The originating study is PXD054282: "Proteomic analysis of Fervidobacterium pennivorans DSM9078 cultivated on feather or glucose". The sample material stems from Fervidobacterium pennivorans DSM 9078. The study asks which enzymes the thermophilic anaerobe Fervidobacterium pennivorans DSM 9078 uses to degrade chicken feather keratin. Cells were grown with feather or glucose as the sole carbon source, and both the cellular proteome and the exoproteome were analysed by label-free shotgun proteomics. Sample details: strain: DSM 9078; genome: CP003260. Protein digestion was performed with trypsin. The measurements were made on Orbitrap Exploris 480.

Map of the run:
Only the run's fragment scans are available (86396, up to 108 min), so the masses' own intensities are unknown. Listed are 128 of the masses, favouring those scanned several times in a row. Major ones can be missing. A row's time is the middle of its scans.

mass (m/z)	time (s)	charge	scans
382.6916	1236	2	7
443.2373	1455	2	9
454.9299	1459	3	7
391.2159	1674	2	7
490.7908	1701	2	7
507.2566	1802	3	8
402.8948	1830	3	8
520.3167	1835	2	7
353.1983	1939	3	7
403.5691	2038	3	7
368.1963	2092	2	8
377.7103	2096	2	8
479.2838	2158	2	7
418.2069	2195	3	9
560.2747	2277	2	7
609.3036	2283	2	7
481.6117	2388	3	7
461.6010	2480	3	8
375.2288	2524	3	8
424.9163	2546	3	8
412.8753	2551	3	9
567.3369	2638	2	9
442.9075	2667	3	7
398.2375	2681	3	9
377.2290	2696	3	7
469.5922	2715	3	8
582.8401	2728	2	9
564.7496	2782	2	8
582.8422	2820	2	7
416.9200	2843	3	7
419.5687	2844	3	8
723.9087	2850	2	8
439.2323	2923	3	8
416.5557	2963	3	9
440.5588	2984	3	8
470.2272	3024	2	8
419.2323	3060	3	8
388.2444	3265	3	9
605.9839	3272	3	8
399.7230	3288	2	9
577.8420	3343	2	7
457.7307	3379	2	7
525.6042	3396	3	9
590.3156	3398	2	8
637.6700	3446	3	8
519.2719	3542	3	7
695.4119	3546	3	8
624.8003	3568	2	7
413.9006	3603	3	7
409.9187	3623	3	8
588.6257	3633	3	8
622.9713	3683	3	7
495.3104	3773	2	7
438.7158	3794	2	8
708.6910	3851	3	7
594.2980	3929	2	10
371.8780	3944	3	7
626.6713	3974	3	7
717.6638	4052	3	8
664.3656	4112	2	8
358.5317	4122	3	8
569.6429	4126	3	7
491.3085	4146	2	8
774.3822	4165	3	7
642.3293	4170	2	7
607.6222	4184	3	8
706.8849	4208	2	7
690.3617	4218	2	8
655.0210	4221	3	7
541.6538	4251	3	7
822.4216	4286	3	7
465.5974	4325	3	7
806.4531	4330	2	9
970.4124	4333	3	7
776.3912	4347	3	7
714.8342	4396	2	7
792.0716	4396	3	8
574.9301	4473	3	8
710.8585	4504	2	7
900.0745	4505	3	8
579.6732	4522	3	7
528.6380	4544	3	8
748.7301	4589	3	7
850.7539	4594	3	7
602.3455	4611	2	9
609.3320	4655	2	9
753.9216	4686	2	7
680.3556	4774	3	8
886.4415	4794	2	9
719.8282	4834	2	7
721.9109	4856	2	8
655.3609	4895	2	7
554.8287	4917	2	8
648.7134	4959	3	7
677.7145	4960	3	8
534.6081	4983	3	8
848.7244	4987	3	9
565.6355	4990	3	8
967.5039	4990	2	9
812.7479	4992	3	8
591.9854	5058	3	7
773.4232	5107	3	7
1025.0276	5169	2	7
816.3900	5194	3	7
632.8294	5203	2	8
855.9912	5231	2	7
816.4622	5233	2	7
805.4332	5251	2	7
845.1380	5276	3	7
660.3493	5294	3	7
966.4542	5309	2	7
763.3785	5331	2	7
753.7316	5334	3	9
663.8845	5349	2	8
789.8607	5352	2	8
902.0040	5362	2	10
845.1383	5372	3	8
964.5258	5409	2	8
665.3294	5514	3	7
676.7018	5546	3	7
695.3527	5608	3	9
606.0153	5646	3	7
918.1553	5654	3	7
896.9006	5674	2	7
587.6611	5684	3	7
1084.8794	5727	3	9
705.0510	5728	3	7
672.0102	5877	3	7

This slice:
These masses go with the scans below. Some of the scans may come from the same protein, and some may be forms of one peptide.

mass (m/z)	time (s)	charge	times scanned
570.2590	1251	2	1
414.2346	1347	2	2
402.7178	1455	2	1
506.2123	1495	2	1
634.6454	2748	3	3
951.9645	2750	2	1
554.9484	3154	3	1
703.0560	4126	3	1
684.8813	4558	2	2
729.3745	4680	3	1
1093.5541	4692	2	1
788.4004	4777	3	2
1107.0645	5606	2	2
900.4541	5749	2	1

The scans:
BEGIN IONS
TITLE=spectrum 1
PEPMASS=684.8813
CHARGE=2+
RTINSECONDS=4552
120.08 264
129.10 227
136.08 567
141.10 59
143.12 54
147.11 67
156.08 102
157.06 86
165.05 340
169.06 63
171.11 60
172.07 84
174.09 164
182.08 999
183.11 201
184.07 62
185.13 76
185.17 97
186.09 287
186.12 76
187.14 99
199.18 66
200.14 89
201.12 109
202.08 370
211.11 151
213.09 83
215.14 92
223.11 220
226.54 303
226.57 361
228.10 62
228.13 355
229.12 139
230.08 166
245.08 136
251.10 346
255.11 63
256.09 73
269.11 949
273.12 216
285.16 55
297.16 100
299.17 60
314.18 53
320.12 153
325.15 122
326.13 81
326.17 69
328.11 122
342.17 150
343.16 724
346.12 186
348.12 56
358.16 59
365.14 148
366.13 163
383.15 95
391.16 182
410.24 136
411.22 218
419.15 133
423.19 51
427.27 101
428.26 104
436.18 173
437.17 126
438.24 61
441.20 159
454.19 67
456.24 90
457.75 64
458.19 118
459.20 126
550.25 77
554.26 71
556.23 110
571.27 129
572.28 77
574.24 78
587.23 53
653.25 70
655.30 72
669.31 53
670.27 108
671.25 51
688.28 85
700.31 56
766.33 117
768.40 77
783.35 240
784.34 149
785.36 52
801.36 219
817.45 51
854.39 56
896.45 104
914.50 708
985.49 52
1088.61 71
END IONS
Marked peaks: 129.10 = y1-H2O, 143.12 = a2, 147.11 = y1, 171.11 = b2, 285.16 = b3, 314.18 = a4, 325.15 = b4-NH3, 342.17 = b4, 438.24 = b5-NH3, 457.75 = y8 2+, 817.45 = y7, 914.50 = y8
Likeliest peptide: LGNGIPPVTEMLK
Probability: 0.90
Close rivals: none close

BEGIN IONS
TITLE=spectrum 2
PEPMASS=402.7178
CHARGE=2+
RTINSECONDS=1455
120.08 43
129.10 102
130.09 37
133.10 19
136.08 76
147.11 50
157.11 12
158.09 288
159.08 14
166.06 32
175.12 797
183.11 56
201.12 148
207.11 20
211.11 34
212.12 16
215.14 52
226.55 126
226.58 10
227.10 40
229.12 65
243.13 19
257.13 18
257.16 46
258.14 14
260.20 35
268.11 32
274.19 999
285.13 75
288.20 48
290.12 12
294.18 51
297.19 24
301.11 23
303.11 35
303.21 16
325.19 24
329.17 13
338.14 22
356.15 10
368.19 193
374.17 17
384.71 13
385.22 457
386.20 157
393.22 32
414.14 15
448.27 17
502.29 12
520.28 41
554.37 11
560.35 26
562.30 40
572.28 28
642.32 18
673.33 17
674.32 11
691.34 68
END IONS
Marked peaks: 129.10 = y1-H2O, 130.09 = y1-NH3, 147.11 = y1, 215.14 = a2, 243.13 = b2, 260.20 = y2, 562.30 = y5, 673.33 = y6-H2O, 674.32 = y6-NH3, 691.34 = y6
Likeliest peptide: IENGMIK
Probability: 0.90
Close rivals: none close

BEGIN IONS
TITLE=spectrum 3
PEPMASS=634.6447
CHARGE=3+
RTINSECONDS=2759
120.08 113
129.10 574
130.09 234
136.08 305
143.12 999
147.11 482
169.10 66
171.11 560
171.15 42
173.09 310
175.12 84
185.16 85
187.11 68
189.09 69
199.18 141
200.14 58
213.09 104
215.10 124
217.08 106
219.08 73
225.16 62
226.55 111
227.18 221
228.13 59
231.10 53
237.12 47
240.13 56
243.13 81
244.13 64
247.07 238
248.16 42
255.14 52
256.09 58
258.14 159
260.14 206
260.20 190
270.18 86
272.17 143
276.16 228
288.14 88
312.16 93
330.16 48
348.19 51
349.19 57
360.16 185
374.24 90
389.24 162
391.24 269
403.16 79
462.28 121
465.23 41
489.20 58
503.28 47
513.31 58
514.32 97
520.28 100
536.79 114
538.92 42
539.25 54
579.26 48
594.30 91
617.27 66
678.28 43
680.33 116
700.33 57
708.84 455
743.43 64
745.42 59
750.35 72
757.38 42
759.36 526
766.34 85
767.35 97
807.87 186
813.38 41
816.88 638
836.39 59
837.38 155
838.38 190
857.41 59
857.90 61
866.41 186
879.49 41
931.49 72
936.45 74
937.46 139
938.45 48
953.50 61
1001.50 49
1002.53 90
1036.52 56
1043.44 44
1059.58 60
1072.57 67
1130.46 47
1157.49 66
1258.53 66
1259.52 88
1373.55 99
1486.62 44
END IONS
Marked peaks: 129.10 = y1-H2O, 130.09 = y1-NH3, 143.12 = a2, 147.11 = y1, 171.11 = b2, 187.11 = VD-CO internal, 189.09 = DT-CO internal, 200.14 = NL-CO internal, 215.10 = VD internal, 217.08 = DT internal, 228.13 = NL internal, 243.13 = LE internal, 260.20 = y2, 270.18 = b3, 374.24 = y3, 503.28 = y4, 536.79 = y9 2+, 579.26 = b12 2+, 594.30 = y10 2+, 680.33 = y12 2+, 700.33 = b14 2+, 708.84 = y13 2+, 745.42 = y6, 750.35 = y14-H2O 2+, 759.36 = y14 2+, 807.87 = y15-H2O 2+, 816.88 = y15 2+, 857.41 = y16-H2O 2+, 857.90 = y16-NH3 2+, 866.41 = y16 2+, 1072.57 = y9
Likeliest peptide: GLVDTGGDDNGRLEENLK
Probability: 0.99
Close rivals: none close

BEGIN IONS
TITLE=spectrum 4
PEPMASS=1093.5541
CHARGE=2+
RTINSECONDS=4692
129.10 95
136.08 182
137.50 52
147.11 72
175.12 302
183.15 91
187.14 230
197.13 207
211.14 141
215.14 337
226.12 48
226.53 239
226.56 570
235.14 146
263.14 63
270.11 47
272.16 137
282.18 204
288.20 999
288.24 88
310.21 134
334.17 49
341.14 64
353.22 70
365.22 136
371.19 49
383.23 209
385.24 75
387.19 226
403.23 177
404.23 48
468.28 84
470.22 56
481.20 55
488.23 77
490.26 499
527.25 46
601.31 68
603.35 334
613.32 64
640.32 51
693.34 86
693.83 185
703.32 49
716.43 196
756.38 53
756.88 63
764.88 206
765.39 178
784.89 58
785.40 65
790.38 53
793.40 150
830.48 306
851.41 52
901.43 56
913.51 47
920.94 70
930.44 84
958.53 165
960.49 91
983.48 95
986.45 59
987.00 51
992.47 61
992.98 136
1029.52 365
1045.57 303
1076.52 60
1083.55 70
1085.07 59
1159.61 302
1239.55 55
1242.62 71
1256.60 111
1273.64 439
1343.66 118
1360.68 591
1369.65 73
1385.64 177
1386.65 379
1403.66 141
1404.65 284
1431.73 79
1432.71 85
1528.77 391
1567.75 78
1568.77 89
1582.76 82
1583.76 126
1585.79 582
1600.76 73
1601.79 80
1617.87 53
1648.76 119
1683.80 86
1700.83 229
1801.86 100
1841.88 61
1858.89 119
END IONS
Marked peaks: 175.12 = y1, 187.14 = a2, 197.13 = b2-H2O, 215.14 = b2, 226.12 = GPA internal, 270.11 = DGP internal, 272.16 = TIG internal, 288.20 = y2, 310.21 = b3-H2O, 341.14 = DGPA internal, 385.24 = b4, 387.19 = IGTD internal, 403.23 = y3, 468.28 = b5-H2O, 490.26 = y4, 603.35 = y5, 640.32 = b7-H2O, 716.43 = y6, 756.38 = y14-NH3 2+, 756.88 = y14-NH3 2+ isotope, 764.88 = y14 2+, 784.89 = y15-NH3 2+, 785.40 = y15-NH3 2+ isotope, 793.40 = y15 2+, 830.48 = y7, 901.43 = y17 2+, 920.94 = y18-H2O 2+, 958.53 = y8, 1045.57 = y9, 1159.61 = y10, 1273.64 = y11, 1343.66 = y12-NH3, 1360.68 = y12, 1431.73 = y13, 1528.77 = y14, 1568.77 = y15-NH3, 1583.76 = b16, 1585.79 = y15, 1683.80 = y16-NH3, 1700.83 = y16, 1801.86 = y17, 1841.88 = y18-NH3, 1858.89 = y18
Likeliest peptide: ITIGTDGPASNNSQNLLSDLR
Probability: 0.99
Close rivals: none close

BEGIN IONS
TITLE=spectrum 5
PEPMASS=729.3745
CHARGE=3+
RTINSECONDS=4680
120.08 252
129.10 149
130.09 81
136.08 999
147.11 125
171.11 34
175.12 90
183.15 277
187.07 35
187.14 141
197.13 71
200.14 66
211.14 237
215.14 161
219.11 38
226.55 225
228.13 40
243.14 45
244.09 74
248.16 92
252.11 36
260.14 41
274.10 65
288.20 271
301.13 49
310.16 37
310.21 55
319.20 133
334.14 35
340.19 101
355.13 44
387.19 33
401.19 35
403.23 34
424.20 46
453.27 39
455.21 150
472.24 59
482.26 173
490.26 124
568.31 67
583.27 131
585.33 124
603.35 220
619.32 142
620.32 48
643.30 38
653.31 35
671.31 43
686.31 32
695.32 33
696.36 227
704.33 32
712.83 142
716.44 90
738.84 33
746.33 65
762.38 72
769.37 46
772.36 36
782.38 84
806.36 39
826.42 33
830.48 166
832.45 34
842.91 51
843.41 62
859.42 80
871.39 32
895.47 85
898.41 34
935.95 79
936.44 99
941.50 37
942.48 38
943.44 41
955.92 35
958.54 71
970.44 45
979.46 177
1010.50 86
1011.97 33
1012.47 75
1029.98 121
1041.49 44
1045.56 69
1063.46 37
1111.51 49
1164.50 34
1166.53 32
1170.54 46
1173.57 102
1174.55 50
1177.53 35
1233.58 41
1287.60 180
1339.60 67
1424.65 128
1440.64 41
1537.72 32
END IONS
Same neutral mass as scan 4, at another charge and at about the same time. Shared peaks include scan 4's y2, y3, y4, y5, y6, y7, y8 and y9.
Marked peaks: 175.12 = y1, 187.14 = a2, 197.13 = b2-H2O, 215.14 = b2, 274.10 = GTD internal, 288.20 = y2, 310.21 = b3-H2O, 387.19 = IGTD internal, 403.23 = y3, 490.26 = y4, 585.33 = y5-H2O, 603.35 = y5, 716.44 = y6, 830.48 = y7, 941.50 = y8-NH3, 958.54 = y8, 1010.50 = b11-NH3, 1045.56 = y9, 1339.60 = b14-NH3
Likeliest peptide: ITIGTDGPASNNSQNLLSDLR
Probability: 0.99
Close rivals: none close

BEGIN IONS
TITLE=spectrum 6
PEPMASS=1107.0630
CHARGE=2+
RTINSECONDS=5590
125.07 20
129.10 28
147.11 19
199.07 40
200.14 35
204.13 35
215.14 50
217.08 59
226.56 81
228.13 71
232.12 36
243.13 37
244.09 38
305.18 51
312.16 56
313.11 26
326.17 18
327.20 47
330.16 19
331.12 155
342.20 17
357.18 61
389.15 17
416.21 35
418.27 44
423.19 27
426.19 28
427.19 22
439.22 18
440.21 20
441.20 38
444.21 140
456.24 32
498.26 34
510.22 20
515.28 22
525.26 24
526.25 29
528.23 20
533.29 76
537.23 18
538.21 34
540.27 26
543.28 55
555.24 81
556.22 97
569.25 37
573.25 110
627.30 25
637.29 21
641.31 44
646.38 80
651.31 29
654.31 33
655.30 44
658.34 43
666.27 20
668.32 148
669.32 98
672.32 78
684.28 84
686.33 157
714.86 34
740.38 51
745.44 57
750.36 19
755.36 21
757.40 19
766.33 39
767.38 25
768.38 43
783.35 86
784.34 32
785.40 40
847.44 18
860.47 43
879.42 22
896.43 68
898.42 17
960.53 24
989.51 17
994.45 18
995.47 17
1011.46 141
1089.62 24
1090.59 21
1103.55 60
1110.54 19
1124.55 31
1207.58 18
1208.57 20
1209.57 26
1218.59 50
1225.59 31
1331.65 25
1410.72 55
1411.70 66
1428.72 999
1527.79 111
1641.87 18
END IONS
Marked peaks: 129.10 = y1-H2O, 147.11 = y1, 199.07 = SE-H2O internal, 200.14 = NL-CO internal, 204.13 = y2, 215.14 = a2, 217.08 = SE internal, 228.13 = NL internal, 243.13 = b2, 244.09 = EN internal, 305.18 = y3, 312.16 = b3-H2O, 313.11 = SEN-H2O internal, 326.17 = PLD internal, 327.20 = NLV internal, 330.16 = b3, 331.12 = SEN internal, 342.20 = IDL internal, 357.18 = ENL internal, 418.27 = y4, 440.21 = PLDN internal, 441.20 = b4-H2O, 444.21 = ISEN internal, 456.24 = ENLV internal, 515.28 = y5-H2O, 533.29 = y5, 543.28 = y10-H2O 2+, 555.24 = b5-H2O, 556.22 = b5-NH3, 573.25 = b5, 646.38 = y6, 658.34 = a6, 668.32 = b6-H2O, 669.32 = b6-NH3, 684.28 = PLDNED internal, 686.33 = b6, 714.86 = y13 2+, 745.44 = y7, 757.40 = a7, 768.38 = b7-NH3, 785.40 = b7, 860.47 = y8, 989.51 = y9, 1103.55 = y10, 1207.58 = b11-NH3, 1208.57 = b11-NH3 isotope, 1209.57 = b11-NH3 2nd isotope, 1218.59 = y11, 1331.65 = y12, 1410.72 = y13-H2O, 1411.70 = y13-NH3, 1428.72 = y13, 1527.79 = y14
Likeliest peptide: EISENLVPLDNEDVIDLTGK
Probability: 0.99
Close rivals: none close

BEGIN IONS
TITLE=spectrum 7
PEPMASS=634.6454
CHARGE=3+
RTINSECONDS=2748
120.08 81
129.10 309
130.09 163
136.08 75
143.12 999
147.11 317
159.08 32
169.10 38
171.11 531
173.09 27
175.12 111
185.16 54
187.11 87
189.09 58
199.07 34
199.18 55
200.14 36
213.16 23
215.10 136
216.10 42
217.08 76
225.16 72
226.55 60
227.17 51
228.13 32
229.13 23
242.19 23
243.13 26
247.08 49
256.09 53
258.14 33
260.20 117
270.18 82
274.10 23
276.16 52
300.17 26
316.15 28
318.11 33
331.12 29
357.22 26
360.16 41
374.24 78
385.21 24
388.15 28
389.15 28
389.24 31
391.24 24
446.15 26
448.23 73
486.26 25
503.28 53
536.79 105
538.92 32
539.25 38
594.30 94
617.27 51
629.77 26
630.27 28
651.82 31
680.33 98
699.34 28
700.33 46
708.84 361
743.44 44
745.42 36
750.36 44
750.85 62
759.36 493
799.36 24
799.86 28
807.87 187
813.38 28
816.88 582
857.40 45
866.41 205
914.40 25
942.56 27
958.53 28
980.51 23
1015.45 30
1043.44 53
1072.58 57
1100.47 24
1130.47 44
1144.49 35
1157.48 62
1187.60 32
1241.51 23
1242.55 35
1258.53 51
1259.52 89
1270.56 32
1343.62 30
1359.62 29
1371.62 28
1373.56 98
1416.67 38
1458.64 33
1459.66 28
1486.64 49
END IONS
Same precursor as scan 3 and at about the same time. The peaks in common include that scan's y9, y9 2+, y10 2+, y12 2+, y13 2+, y14 2+, y15 2+ and y16 2+.
Marked peaks: 129.10 = y1-H2O, 130.09 = y1-NH3, 143.12 = a2, 147.11 = y1, 159.08 = TG internal, 171.11 = b2, 185.16 = LV-CO internal, 187.11 = VD-CO internal, 189.09 = DT-CO internal, 199.07 = DT-H2O internal, 200.14 = NL-CO internal, 213.16 = LV internal, 215.10 = VD internal, 216.10 = TGG internal, 217.08 = DT internal, 228.13 = NL internal, 242.19 = a3, 243.13 = LE internal, 260.20 = y2, 270.18 = b3, 316.15 = VDT internal, 331.12 = DTGG internal, 357.22 = y3-NH3, 374.24 = y3, 385.21 = b4, 503.28 = y4, 536.79 = y9 2+, 594.30 = y10 2+, 651.82 = y11 2+, 680.33 = y12 2+, 700.33 = b14 2+, 708.84 = y13 2+, 750.36 = y14-H2O 2+, 750.85 = y14-NH3 2+, 759.36 = y14 2+, 807.87 = y15-H2O 2+, 816.88 = y15 2+, 857.40 = y16-H2O 2+, 866.41 = y16 2+, 958.53 = y8, 1072.58 = y9, 1187.60 = y10, 1416.67 = y13
Likeliest peptide: GLVDTGGDDNGRLEENLK
Probability: 0.99
Close rivals: none close

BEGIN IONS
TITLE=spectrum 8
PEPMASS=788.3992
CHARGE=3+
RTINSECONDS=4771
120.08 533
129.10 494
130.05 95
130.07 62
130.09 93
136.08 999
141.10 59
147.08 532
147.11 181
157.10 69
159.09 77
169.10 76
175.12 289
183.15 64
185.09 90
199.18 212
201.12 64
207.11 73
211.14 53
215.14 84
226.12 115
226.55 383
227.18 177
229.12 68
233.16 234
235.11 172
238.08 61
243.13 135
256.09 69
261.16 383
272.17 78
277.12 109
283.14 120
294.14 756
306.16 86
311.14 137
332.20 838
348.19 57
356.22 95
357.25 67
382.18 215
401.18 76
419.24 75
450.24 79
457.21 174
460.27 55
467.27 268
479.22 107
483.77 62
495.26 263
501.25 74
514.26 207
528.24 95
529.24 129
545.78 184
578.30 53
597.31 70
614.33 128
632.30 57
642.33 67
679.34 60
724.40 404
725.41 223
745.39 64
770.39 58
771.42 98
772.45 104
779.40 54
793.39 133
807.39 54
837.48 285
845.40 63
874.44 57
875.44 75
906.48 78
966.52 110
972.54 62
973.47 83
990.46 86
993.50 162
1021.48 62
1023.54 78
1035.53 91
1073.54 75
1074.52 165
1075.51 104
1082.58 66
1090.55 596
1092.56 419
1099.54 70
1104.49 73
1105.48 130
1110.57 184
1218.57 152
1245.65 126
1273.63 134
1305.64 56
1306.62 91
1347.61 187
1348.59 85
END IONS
Marked peaks: 129.10 = y1-H2O, 130.09 = y1-NH3, 136.08 = imm(Y), 147.11 = y1, 306.16 = b5 2+, 356.22 = LLE internal, 401.18 = b3, 419.24 = b7 2+, 483.77 = b8 2+, 514.26 = b4, 545.78 = y10 2+, 578.30 = y5, 679.34 = y6, 724.40 = b6, 793.39 = y7, 837.48 = b7, 906.48 = y8, 966.52 = b8, 993.50 = y9, 1023.54 = b9, 1082.58 = a10, 1090.55 = y10, 1092.56 = b10-H2O, 1110.57 = b10, 1245.65 = a11, 1273.63 = b11
Likeliest peptide: REDIPLLEGSYPSINTVSNMK
Probability: 0.99
Close rivals: none close

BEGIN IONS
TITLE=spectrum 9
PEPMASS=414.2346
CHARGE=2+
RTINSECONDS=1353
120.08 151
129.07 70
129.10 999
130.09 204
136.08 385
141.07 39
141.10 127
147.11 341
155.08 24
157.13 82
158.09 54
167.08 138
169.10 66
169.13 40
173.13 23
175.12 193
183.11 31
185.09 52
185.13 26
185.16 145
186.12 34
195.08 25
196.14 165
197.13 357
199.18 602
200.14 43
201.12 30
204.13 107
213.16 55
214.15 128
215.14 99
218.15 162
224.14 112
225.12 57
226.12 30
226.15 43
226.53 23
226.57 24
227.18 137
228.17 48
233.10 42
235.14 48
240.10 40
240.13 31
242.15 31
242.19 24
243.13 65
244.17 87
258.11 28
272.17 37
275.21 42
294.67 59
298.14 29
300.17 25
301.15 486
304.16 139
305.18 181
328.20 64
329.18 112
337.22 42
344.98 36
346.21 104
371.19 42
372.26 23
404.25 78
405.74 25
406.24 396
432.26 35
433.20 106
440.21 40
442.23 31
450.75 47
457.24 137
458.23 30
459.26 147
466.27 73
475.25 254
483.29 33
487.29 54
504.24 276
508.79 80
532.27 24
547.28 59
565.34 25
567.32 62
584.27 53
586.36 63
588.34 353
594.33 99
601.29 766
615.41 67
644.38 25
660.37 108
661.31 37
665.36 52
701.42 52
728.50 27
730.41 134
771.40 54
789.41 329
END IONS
Marked peaks: 158.09 = y1-NH3, 175.12 = y1, 199.18 = a2, 227.18 = b2, 298.14 = PAE internal, 301.15 = y5 2+, 304.16 = y2, 433.20 = y3, 504.24 = y4, 584.27 = y5-NH3, 601.29 = y5
Likeliest peptide: ILPAEER
Probability: 0.90
Close rivals: none close

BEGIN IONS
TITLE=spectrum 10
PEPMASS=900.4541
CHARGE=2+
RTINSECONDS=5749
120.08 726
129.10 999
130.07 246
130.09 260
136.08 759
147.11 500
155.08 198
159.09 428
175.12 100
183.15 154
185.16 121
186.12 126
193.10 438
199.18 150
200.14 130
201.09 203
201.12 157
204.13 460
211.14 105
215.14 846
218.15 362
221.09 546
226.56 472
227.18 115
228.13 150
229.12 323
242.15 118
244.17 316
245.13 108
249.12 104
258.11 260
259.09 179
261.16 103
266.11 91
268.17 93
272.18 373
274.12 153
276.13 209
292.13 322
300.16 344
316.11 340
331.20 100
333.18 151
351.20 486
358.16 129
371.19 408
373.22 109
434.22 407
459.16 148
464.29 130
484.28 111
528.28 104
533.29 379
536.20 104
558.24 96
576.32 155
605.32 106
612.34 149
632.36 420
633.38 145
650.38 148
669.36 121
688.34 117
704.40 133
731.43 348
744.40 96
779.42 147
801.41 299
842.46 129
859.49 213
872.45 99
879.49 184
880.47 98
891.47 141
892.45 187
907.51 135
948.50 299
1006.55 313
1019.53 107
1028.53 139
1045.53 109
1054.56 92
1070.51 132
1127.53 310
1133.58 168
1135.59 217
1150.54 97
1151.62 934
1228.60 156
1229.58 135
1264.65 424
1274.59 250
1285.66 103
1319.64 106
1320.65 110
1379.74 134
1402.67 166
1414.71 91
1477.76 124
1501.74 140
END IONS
Marked peaks: 120.08 = imm(F), 129.10 = y1-H2O, 130.09 = y1-NH3, 136.08 = imm(Y), 147.11 = y1, 159.09 = imm(W), 186.12 = y2-H2O, 193.10 = a2, 204.13 = y2, 221.09 = b2, 274.12 = b3-H2O, 292.13 = b3, 316.11 = AED internal, 351.20 = y3, 358.16 = EDL internal, 373.22 = PFK internal, 464.29 = y4, 536.20 = b5, 576.32 = y9 2+, 688.34 = PFKEW internal, 907.51 = y7, 1054.56 = y8, 1150.54 = b10, 1151.62 = y9, 1379.74 = y11
Likeliest peptide: GYAEDLPFKEWLFGK
Probability: 0.99
Close rivals: none close

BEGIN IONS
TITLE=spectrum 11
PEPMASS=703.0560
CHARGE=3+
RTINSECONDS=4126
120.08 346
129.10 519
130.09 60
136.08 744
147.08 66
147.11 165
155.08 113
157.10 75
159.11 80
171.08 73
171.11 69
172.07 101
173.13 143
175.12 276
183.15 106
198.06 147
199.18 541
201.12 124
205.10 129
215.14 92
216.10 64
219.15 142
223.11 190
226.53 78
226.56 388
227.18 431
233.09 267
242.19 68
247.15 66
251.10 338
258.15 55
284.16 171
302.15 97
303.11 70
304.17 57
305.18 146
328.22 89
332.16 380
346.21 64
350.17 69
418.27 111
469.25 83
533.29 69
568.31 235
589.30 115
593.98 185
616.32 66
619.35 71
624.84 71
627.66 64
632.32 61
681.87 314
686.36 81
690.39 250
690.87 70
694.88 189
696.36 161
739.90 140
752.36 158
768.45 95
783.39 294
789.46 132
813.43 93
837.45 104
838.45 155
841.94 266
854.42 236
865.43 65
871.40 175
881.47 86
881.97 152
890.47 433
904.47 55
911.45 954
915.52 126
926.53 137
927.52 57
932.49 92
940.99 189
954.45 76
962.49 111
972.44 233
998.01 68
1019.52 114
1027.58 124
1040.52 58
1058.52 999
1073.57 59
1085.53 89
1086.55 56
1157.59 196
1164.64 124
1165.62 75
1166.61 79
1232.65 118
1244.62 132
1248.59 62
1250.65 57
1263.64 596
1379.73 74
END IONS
Marked peaks: 120.08 = imm(F), 175.12 = y1, 199.18 = a2, 227.18 = b2, 302.15 = PGF internal, 304.17 = GFV internal, 328.22 = b3, 593.98 = y16 3+, 619.35 = y5, 627.66 = y17 3+, 690.39 = y6, 739.90 = y13 2+, 789.46 = y7, 813.43 = y14 2+, 841.94 = y15 2+, 881.47 = y16-H2O 2+, 881.97 = y16-NH3 2+, 890.47 = y16 2+, 926.53 = y8, 932.49 = y17-NH3 2+, 940.99 = y17 2+, 1027.58 = y9, 1164.64 = y10, 1379.73 = y12
Likeliest peptide: IITPGFVNTHTHVAMSLLR
Probability: 0.99
Close rivals: none close
Apparently also in the isolation window: LSTMGNLKPFGPLYENAQK [z=3] - 147.11 = y1, 201.12 = b2, 346.21 = y3, 589.30 = y5, 752.36 = y6, 962.49 = y8, 1019.52 = y9, 1263.64 = y11

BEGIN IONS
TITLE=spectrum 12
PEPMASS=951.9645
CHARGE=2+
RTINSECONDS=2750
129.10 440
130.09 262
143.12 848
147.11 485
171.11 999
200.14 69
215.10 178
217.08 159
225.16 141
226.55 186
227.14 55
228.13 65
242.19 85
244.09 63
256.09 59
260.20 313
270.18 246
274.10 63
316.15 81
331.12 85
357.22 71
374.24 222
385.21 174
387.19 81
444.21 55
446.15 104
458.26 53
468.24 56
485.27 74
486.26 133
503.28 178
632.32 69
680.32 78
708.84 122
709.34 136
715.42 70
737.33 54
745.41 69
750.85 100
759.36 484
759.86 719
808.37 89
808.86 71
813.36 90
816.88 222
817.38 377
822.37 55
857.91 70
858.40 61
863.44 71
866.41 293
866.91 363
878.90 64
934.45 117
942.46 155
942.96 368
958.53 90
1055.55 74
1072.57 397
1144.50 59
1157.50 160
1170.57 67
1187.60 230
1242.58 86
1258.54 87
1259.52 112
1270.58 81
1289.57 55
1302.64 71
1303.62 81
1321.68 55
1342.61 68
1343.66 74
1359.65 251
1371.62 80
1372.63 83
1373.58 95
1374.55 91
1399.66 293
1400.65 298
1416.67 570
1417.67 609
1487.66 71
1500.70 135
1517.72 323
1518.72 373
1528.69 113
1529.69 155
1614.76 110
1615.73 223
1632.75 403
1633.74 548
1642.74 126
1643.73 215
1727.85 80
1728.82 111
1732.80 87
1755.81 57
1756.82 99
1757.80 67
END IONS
Marked peaks: 129.10 = y1-H2O, 130.09 = y1-NH3, 143.12 = a2, 147.11 = y1, 171.11 = b2, 200.14 = NL-CO internal, 215.10 = VD internal, 217.08 = DT internal, 228.13 = NL internal, 242.19 = a3, 244.09 = EN internal, 256.09 = DTG-H2O internal, 260.20 = y2, 270.18 = b3, 274.10 = DTG internal, 316.15 = VDT internal, 331.12 = DTGG internal, 357.22 = y3-NH3, 374.24 = y3, 385.21 = b4, 458.26 = a5, 468.24 = b5-H2O, 485.27 = y4-H2O, 486.26 = b5, 503.28 = y4, 632.32 = y5, 680.32 = y12 2+, 708.84 = y13 2+, 709.34 = y13 2+ isotope, 745.41 = y6, 750.85 = y14-NH3 2+, 759.36 = y14 2+, 759.86 = y14 2+ isotope, 816.88 = y15 2+, 817.38 = y15 2+ isotope, 866.41 = y16 2+, 866.91 = y16 2+ isotope, 942.46 = p-H2O 2+, 942.96 = p-NH3 2+, 958.53 = y8, 1055.55 = y9-NH3, 1072.57 = y9, 1170.57 = y10-NH3, 1187.60 = y10, 1302.64 = y11, 1342.61 = y12-NH3, 1359.65 = y12, 1416.67 = y13, 1417.67 = y13 isotope, 1500.70 = y14-NH3, 1517.72 = y14, 1518.72 = y14 isotope, 1528.69 = b15, 1529.69 = b15 isotope, 1615.73 = y15-NH3, 1632.75 = y15, 1642.74 = b16, 1643.73 = b16 isotope, 1755.81 = b17, 1756.82 = b17 isotope
Likeliest peptide: GLVDTGGDDNGRLEENLK with an M+1 precursor
Probability: 0.99
Close rivals: none close

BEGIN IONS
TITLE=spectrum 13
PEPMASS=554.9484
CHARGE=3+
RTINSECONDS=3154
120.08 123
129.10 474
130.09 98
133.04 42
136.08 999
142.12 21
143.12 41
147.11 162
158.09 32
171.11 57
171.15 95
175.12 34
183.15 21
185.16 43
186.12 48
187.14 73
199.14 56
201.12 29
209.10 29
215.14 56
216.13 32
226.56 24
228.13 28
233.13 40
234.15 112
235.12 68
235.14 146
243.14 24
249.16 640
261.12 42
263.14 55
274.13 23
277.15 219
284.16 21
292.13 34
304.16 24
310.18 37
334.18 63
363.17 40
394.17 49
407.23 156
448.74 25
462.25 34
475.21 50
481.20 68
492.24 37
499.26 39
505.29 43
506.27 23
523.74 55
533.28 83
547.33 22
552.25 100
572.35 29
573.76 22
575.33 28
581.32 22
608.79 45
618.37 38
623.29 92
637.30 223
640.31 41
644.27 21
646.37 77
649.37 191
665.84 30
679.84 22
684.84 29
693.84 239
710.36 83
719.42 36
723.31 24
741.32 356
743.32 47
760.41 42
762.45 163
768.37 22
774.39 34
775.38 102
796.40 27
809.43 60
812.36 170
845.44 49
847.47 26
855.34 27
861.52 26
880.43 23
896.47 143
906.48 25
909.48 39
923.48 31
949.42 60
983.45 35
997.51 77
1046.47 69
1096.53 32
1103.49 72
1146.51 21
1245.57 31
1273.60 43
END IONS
Marked peaks: 129.10 = y1-H2O, 130.09 = y1-NH3, 133.04 = imm(C(cam)), 136.08 = imm(Y), 143.12 = IG-CO internal, 147.11 = y1, 171.11 = IG internal, 209.10 = HA internal, 216.13 = y2-H2O, 228.13 = GLG internal, 233.13 = PY-CO internal, 234.15 = y2, 235.12 = PH internal, 249.16 = a2, 261.12 = PY internal, 277.15 = b2, 334.18 = YIG internal, 363.17 = GPHA internal, 394.17 = y3, 475.21 = y8 2+, 481.20 = y4, 523.74 = y9 2+, 552.25 = y10 2+, 608.79 = y11 2+, 637.30 = y12 2+, 644.27 = y5, 684.84 = y13-H2O 2+, 693.84 = y13 2+, 723.31 = y6-H2O, 741.32 = y6, 775.38 = y14 2+, 812.36 = y7, 949.42 = y8, 1046.47 = y9, 1103.49 = y10, 1273.60 = y12
Likeliest peptide: IYIGLGPHAPYSC[Carbamidomethyl]SK
Probability: 0.99
Close rivals: none close

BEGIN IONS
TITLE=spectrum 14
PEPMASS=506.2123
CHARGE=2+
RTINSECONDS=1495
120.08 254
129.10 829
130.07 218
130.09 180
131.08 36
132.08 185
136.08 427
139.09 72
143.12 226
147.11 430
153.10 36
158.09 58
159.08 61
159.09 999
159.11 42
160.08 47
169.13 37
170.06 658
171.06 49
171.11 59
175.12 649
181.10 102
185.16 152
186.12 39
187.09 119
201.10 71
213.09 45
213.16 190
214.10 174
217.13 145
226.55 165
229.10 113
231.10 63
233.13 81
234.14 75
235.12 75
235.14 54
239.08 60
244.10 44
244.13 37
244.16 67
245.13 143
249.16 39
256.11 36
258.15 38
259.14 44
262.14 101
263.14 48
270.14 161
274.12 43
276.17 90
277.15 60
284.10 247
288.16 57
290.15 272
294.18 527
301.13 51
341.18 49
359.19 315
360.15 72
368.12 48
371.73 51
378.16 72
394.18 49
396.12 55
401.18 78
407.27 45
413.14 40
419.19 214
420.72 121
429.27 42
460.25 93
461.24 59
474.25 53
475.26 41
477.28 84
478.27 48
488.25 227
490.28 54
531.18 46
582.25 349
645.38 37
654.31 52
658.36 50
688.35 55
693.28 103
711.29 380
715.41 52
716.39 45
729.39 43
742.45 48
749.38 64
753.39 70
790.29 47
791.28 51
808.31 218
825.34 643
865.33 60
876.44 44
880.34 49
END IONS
Marked peaks: 136.08 = imm(Y), 158.09 = y1-NH3, 159.09 = imm(W), 175.12 = y1, 284.10 = b2-NH3, 290.15 = y2, 301.13 = b2, 401.18 = y3-H2O, 413.14 = b3-NH3, 419.19 = y3, 582.25 = y4, 693.28 = y5-H2O, 711.29 = y5, 808.31 = y6-NH3, 825.34 = y6
Likeliest peptide: WNEYEDR
Probability: 0.99
Close rivals: none close

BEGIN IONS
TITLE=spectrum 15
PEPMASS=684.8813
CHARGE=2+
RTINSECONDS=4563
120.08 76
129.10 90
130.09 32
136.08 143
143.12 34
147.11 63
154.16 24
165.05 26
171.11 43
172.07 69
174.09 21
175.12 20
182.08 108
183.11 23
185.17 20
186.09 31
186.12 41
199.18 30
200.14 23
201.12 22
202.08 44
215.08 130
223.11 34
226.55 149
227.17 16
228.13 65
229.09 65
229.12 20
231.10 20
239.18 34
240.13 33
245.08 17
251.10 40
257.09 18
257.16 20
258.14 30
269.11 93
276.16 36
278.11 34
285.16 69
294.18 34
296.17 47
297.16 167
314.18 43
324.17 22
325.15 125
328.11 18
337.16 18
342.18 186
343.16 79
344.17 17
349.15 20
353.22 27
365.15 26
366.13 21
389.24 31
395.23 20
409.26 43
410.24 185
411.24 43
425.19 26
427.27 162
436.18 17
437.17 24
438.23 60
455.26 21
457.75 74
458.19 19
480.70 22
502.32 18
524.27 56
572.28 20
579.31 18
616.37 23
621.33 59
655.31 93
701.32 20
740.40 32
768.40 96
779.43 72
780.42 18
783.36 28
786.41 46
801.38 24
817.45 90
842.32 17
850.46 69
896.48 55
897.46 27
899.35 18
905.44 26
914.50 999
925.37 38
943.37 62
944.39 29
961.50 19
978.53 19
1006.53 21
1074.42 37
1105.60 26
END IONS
Same precursor as scan 1 and at about the same time. Shared peaks include scan 1's b2, b3, b4, y1, y7, y8 and y8 2+.
Marked peaks: 129.10 = y1-H2O, 130.09 = y1-NH3, 143.12 = a2, 147.11 = y1, 171.11 = b2, 229.09 = GNG internal, 257.16 = a3, 285.16 = b3, 294.18 = PPV internal, 314.18 = a4, 324.17 = b4-H2O, 325.15 = b4-NH3, 342.18 = b4, 395.23 = PPVT internal, 427.27 = a5, 438.23 = b5-NH3, 455.26 = b5, 457.75 = y8 2+, 524.27 = PPVTE internal, 621.33 = y5, 655.31 = PPVTEM internal, 817.45 = y7, 896.48 = y8-H2O, 897.46 = y8-NH3, 914.50 = y8, 961.50 = b10-NH3, 978.53 = b10
Likeliest peptide: LGNGIPPVTEMLK
Probability: 0.99
Close rivals: none close

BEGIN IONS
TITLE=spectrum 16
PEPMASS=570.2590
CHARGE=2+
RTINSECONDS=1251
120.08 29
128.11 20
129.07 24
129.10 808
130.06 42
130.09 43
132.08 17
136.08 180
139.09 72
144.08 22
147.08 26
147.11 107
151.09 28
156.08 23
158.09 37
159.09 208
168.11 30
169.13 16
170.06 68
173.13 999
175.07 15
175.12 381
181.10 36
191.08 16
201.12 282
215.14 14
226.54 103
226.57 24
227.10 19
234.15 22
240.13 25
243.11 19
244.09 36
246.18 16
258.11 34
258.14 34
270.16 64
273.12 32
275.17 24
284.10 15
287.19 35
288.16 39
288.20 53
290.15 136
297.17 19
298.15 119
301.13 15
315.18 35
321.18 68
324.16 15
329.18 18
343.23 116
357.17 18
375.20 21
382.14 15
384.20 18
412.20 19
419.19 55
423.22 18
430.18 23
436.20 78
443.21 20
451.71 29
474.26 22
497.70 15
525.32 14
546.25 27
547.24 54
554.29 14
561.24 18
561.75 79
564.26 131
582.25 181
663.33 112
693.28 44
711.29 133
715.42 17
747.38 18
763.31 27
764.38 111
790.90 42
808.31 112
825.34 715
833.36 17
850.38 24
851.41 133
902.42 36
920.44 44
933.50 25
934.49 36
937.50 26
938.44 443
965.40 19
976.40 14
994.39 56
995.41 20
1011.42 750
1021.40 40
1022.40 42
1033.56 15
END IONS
Against scan 14, the neutral mass is about 128.09 Da heavier. The peaks in common include that scan's y1, y2, y3, y4, y5 and y6.
Marked peaks: 136.08 = imm(Y), 158.09 = y1-NH3, 159.09 = imm(W), 175.12 = y1, 273.12 = y2-NH3, 287.19 = a2, 290.15 = y2, 297.17 = b2-H2O, 298.15 = b2-NH3, 315.18 = b2, 412.20 = b3-NH3, 419.19 = y3, 561.75 = p-NH3 2+, 582.25 = y4, 693.28 = y5-H2O, 711.29 = y5, 808.31 = y6-NH3, 825.34 = y6, 850.38 = b6, 965.40 = b7, 994.39 = y7-NH3, 1011.42 = y7
Likeliest peptide: KWNEYEDR
Probability: 0.99
Close rivals: none close

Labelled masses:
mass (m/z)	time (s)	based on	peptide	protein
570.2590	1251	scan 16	KWNEYEDR	Cytosine deaminase-like metal-dependent hydrolase (H9UBI4)
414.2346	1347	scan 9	ILPAEER	Cytosine deaminase-like metal-dependent hydrolase (H9UBI4)
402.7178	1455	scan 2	IENGMIK	Cytosine deaminase-like metal-dependent hydrolase (H9UBI4)
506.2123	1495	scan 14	WNEYEDR	Cytosine deaminase-like metal-dependent hydrolase (H9UBI4)
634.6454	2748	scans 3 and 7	GLVDTGGDDNGRLEENLK	Cytosine deaminase-like metal-dependent hydrolase (H9UBI4)
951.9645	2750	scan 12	GLVDTGGDDNGRLEENLK with an M+1 precursor	Cytosine deaminase-like metal-dependent hydrolase (H9UBI4)
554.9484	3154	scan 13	IYIGLGPHAPYSC[Carbamidomethyl]SK	Cytosine deaminase-like metal-dependent hydrolase (H9UBI4)
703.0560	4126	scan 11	IITPGFVNTHTHVAMSLLR	Cytosine deaminase-like metal-dependent hydrolase (H9UBI4)
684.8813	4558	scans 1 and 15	LGNGIPPVTEMLK	Cytosine deaminase-like metal-dependent hydrolase (H9UBI4)
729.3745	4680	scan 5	ITIGTDGPASNNSQNLLSDLR	Cytosine deaminase-like metal-dependent hydrolase (H9UBI4)
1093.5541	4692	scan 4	ITIGTDGPASNNSQNLLSDLR	Cytosine deaminase-like metal-dependent hydrolase (H9UBI4)
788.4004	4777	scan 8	REDIPLLEGSYPSINTVSNMK	Cytosine deaminase-like metal-dependent hydrolase (H9UBI4)
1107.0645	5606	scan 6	EISENLVPLDNEDVIDLTGK	Cytosine deaminase-like metal-dependent hydrolase (H9UBI4)
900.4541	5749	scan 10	GYAEDLPFKEWLFGK	Cytosine deaminase-like metal-dependent hydrolase (H9UBI4)

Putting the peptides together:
- Scans 1, 2, 3, 4, 5, 6, 7, 8, 9, 10, 11, 12, 13, 14, 15 and 16: 12 peptides of Cytosine deaminase-like metal-dependent hydrolase (Ferpe_0759, H9UBI4). These scans cover residues 21-88, 139-156, 160-182, 238-271 and 276-296 of its 410 residues.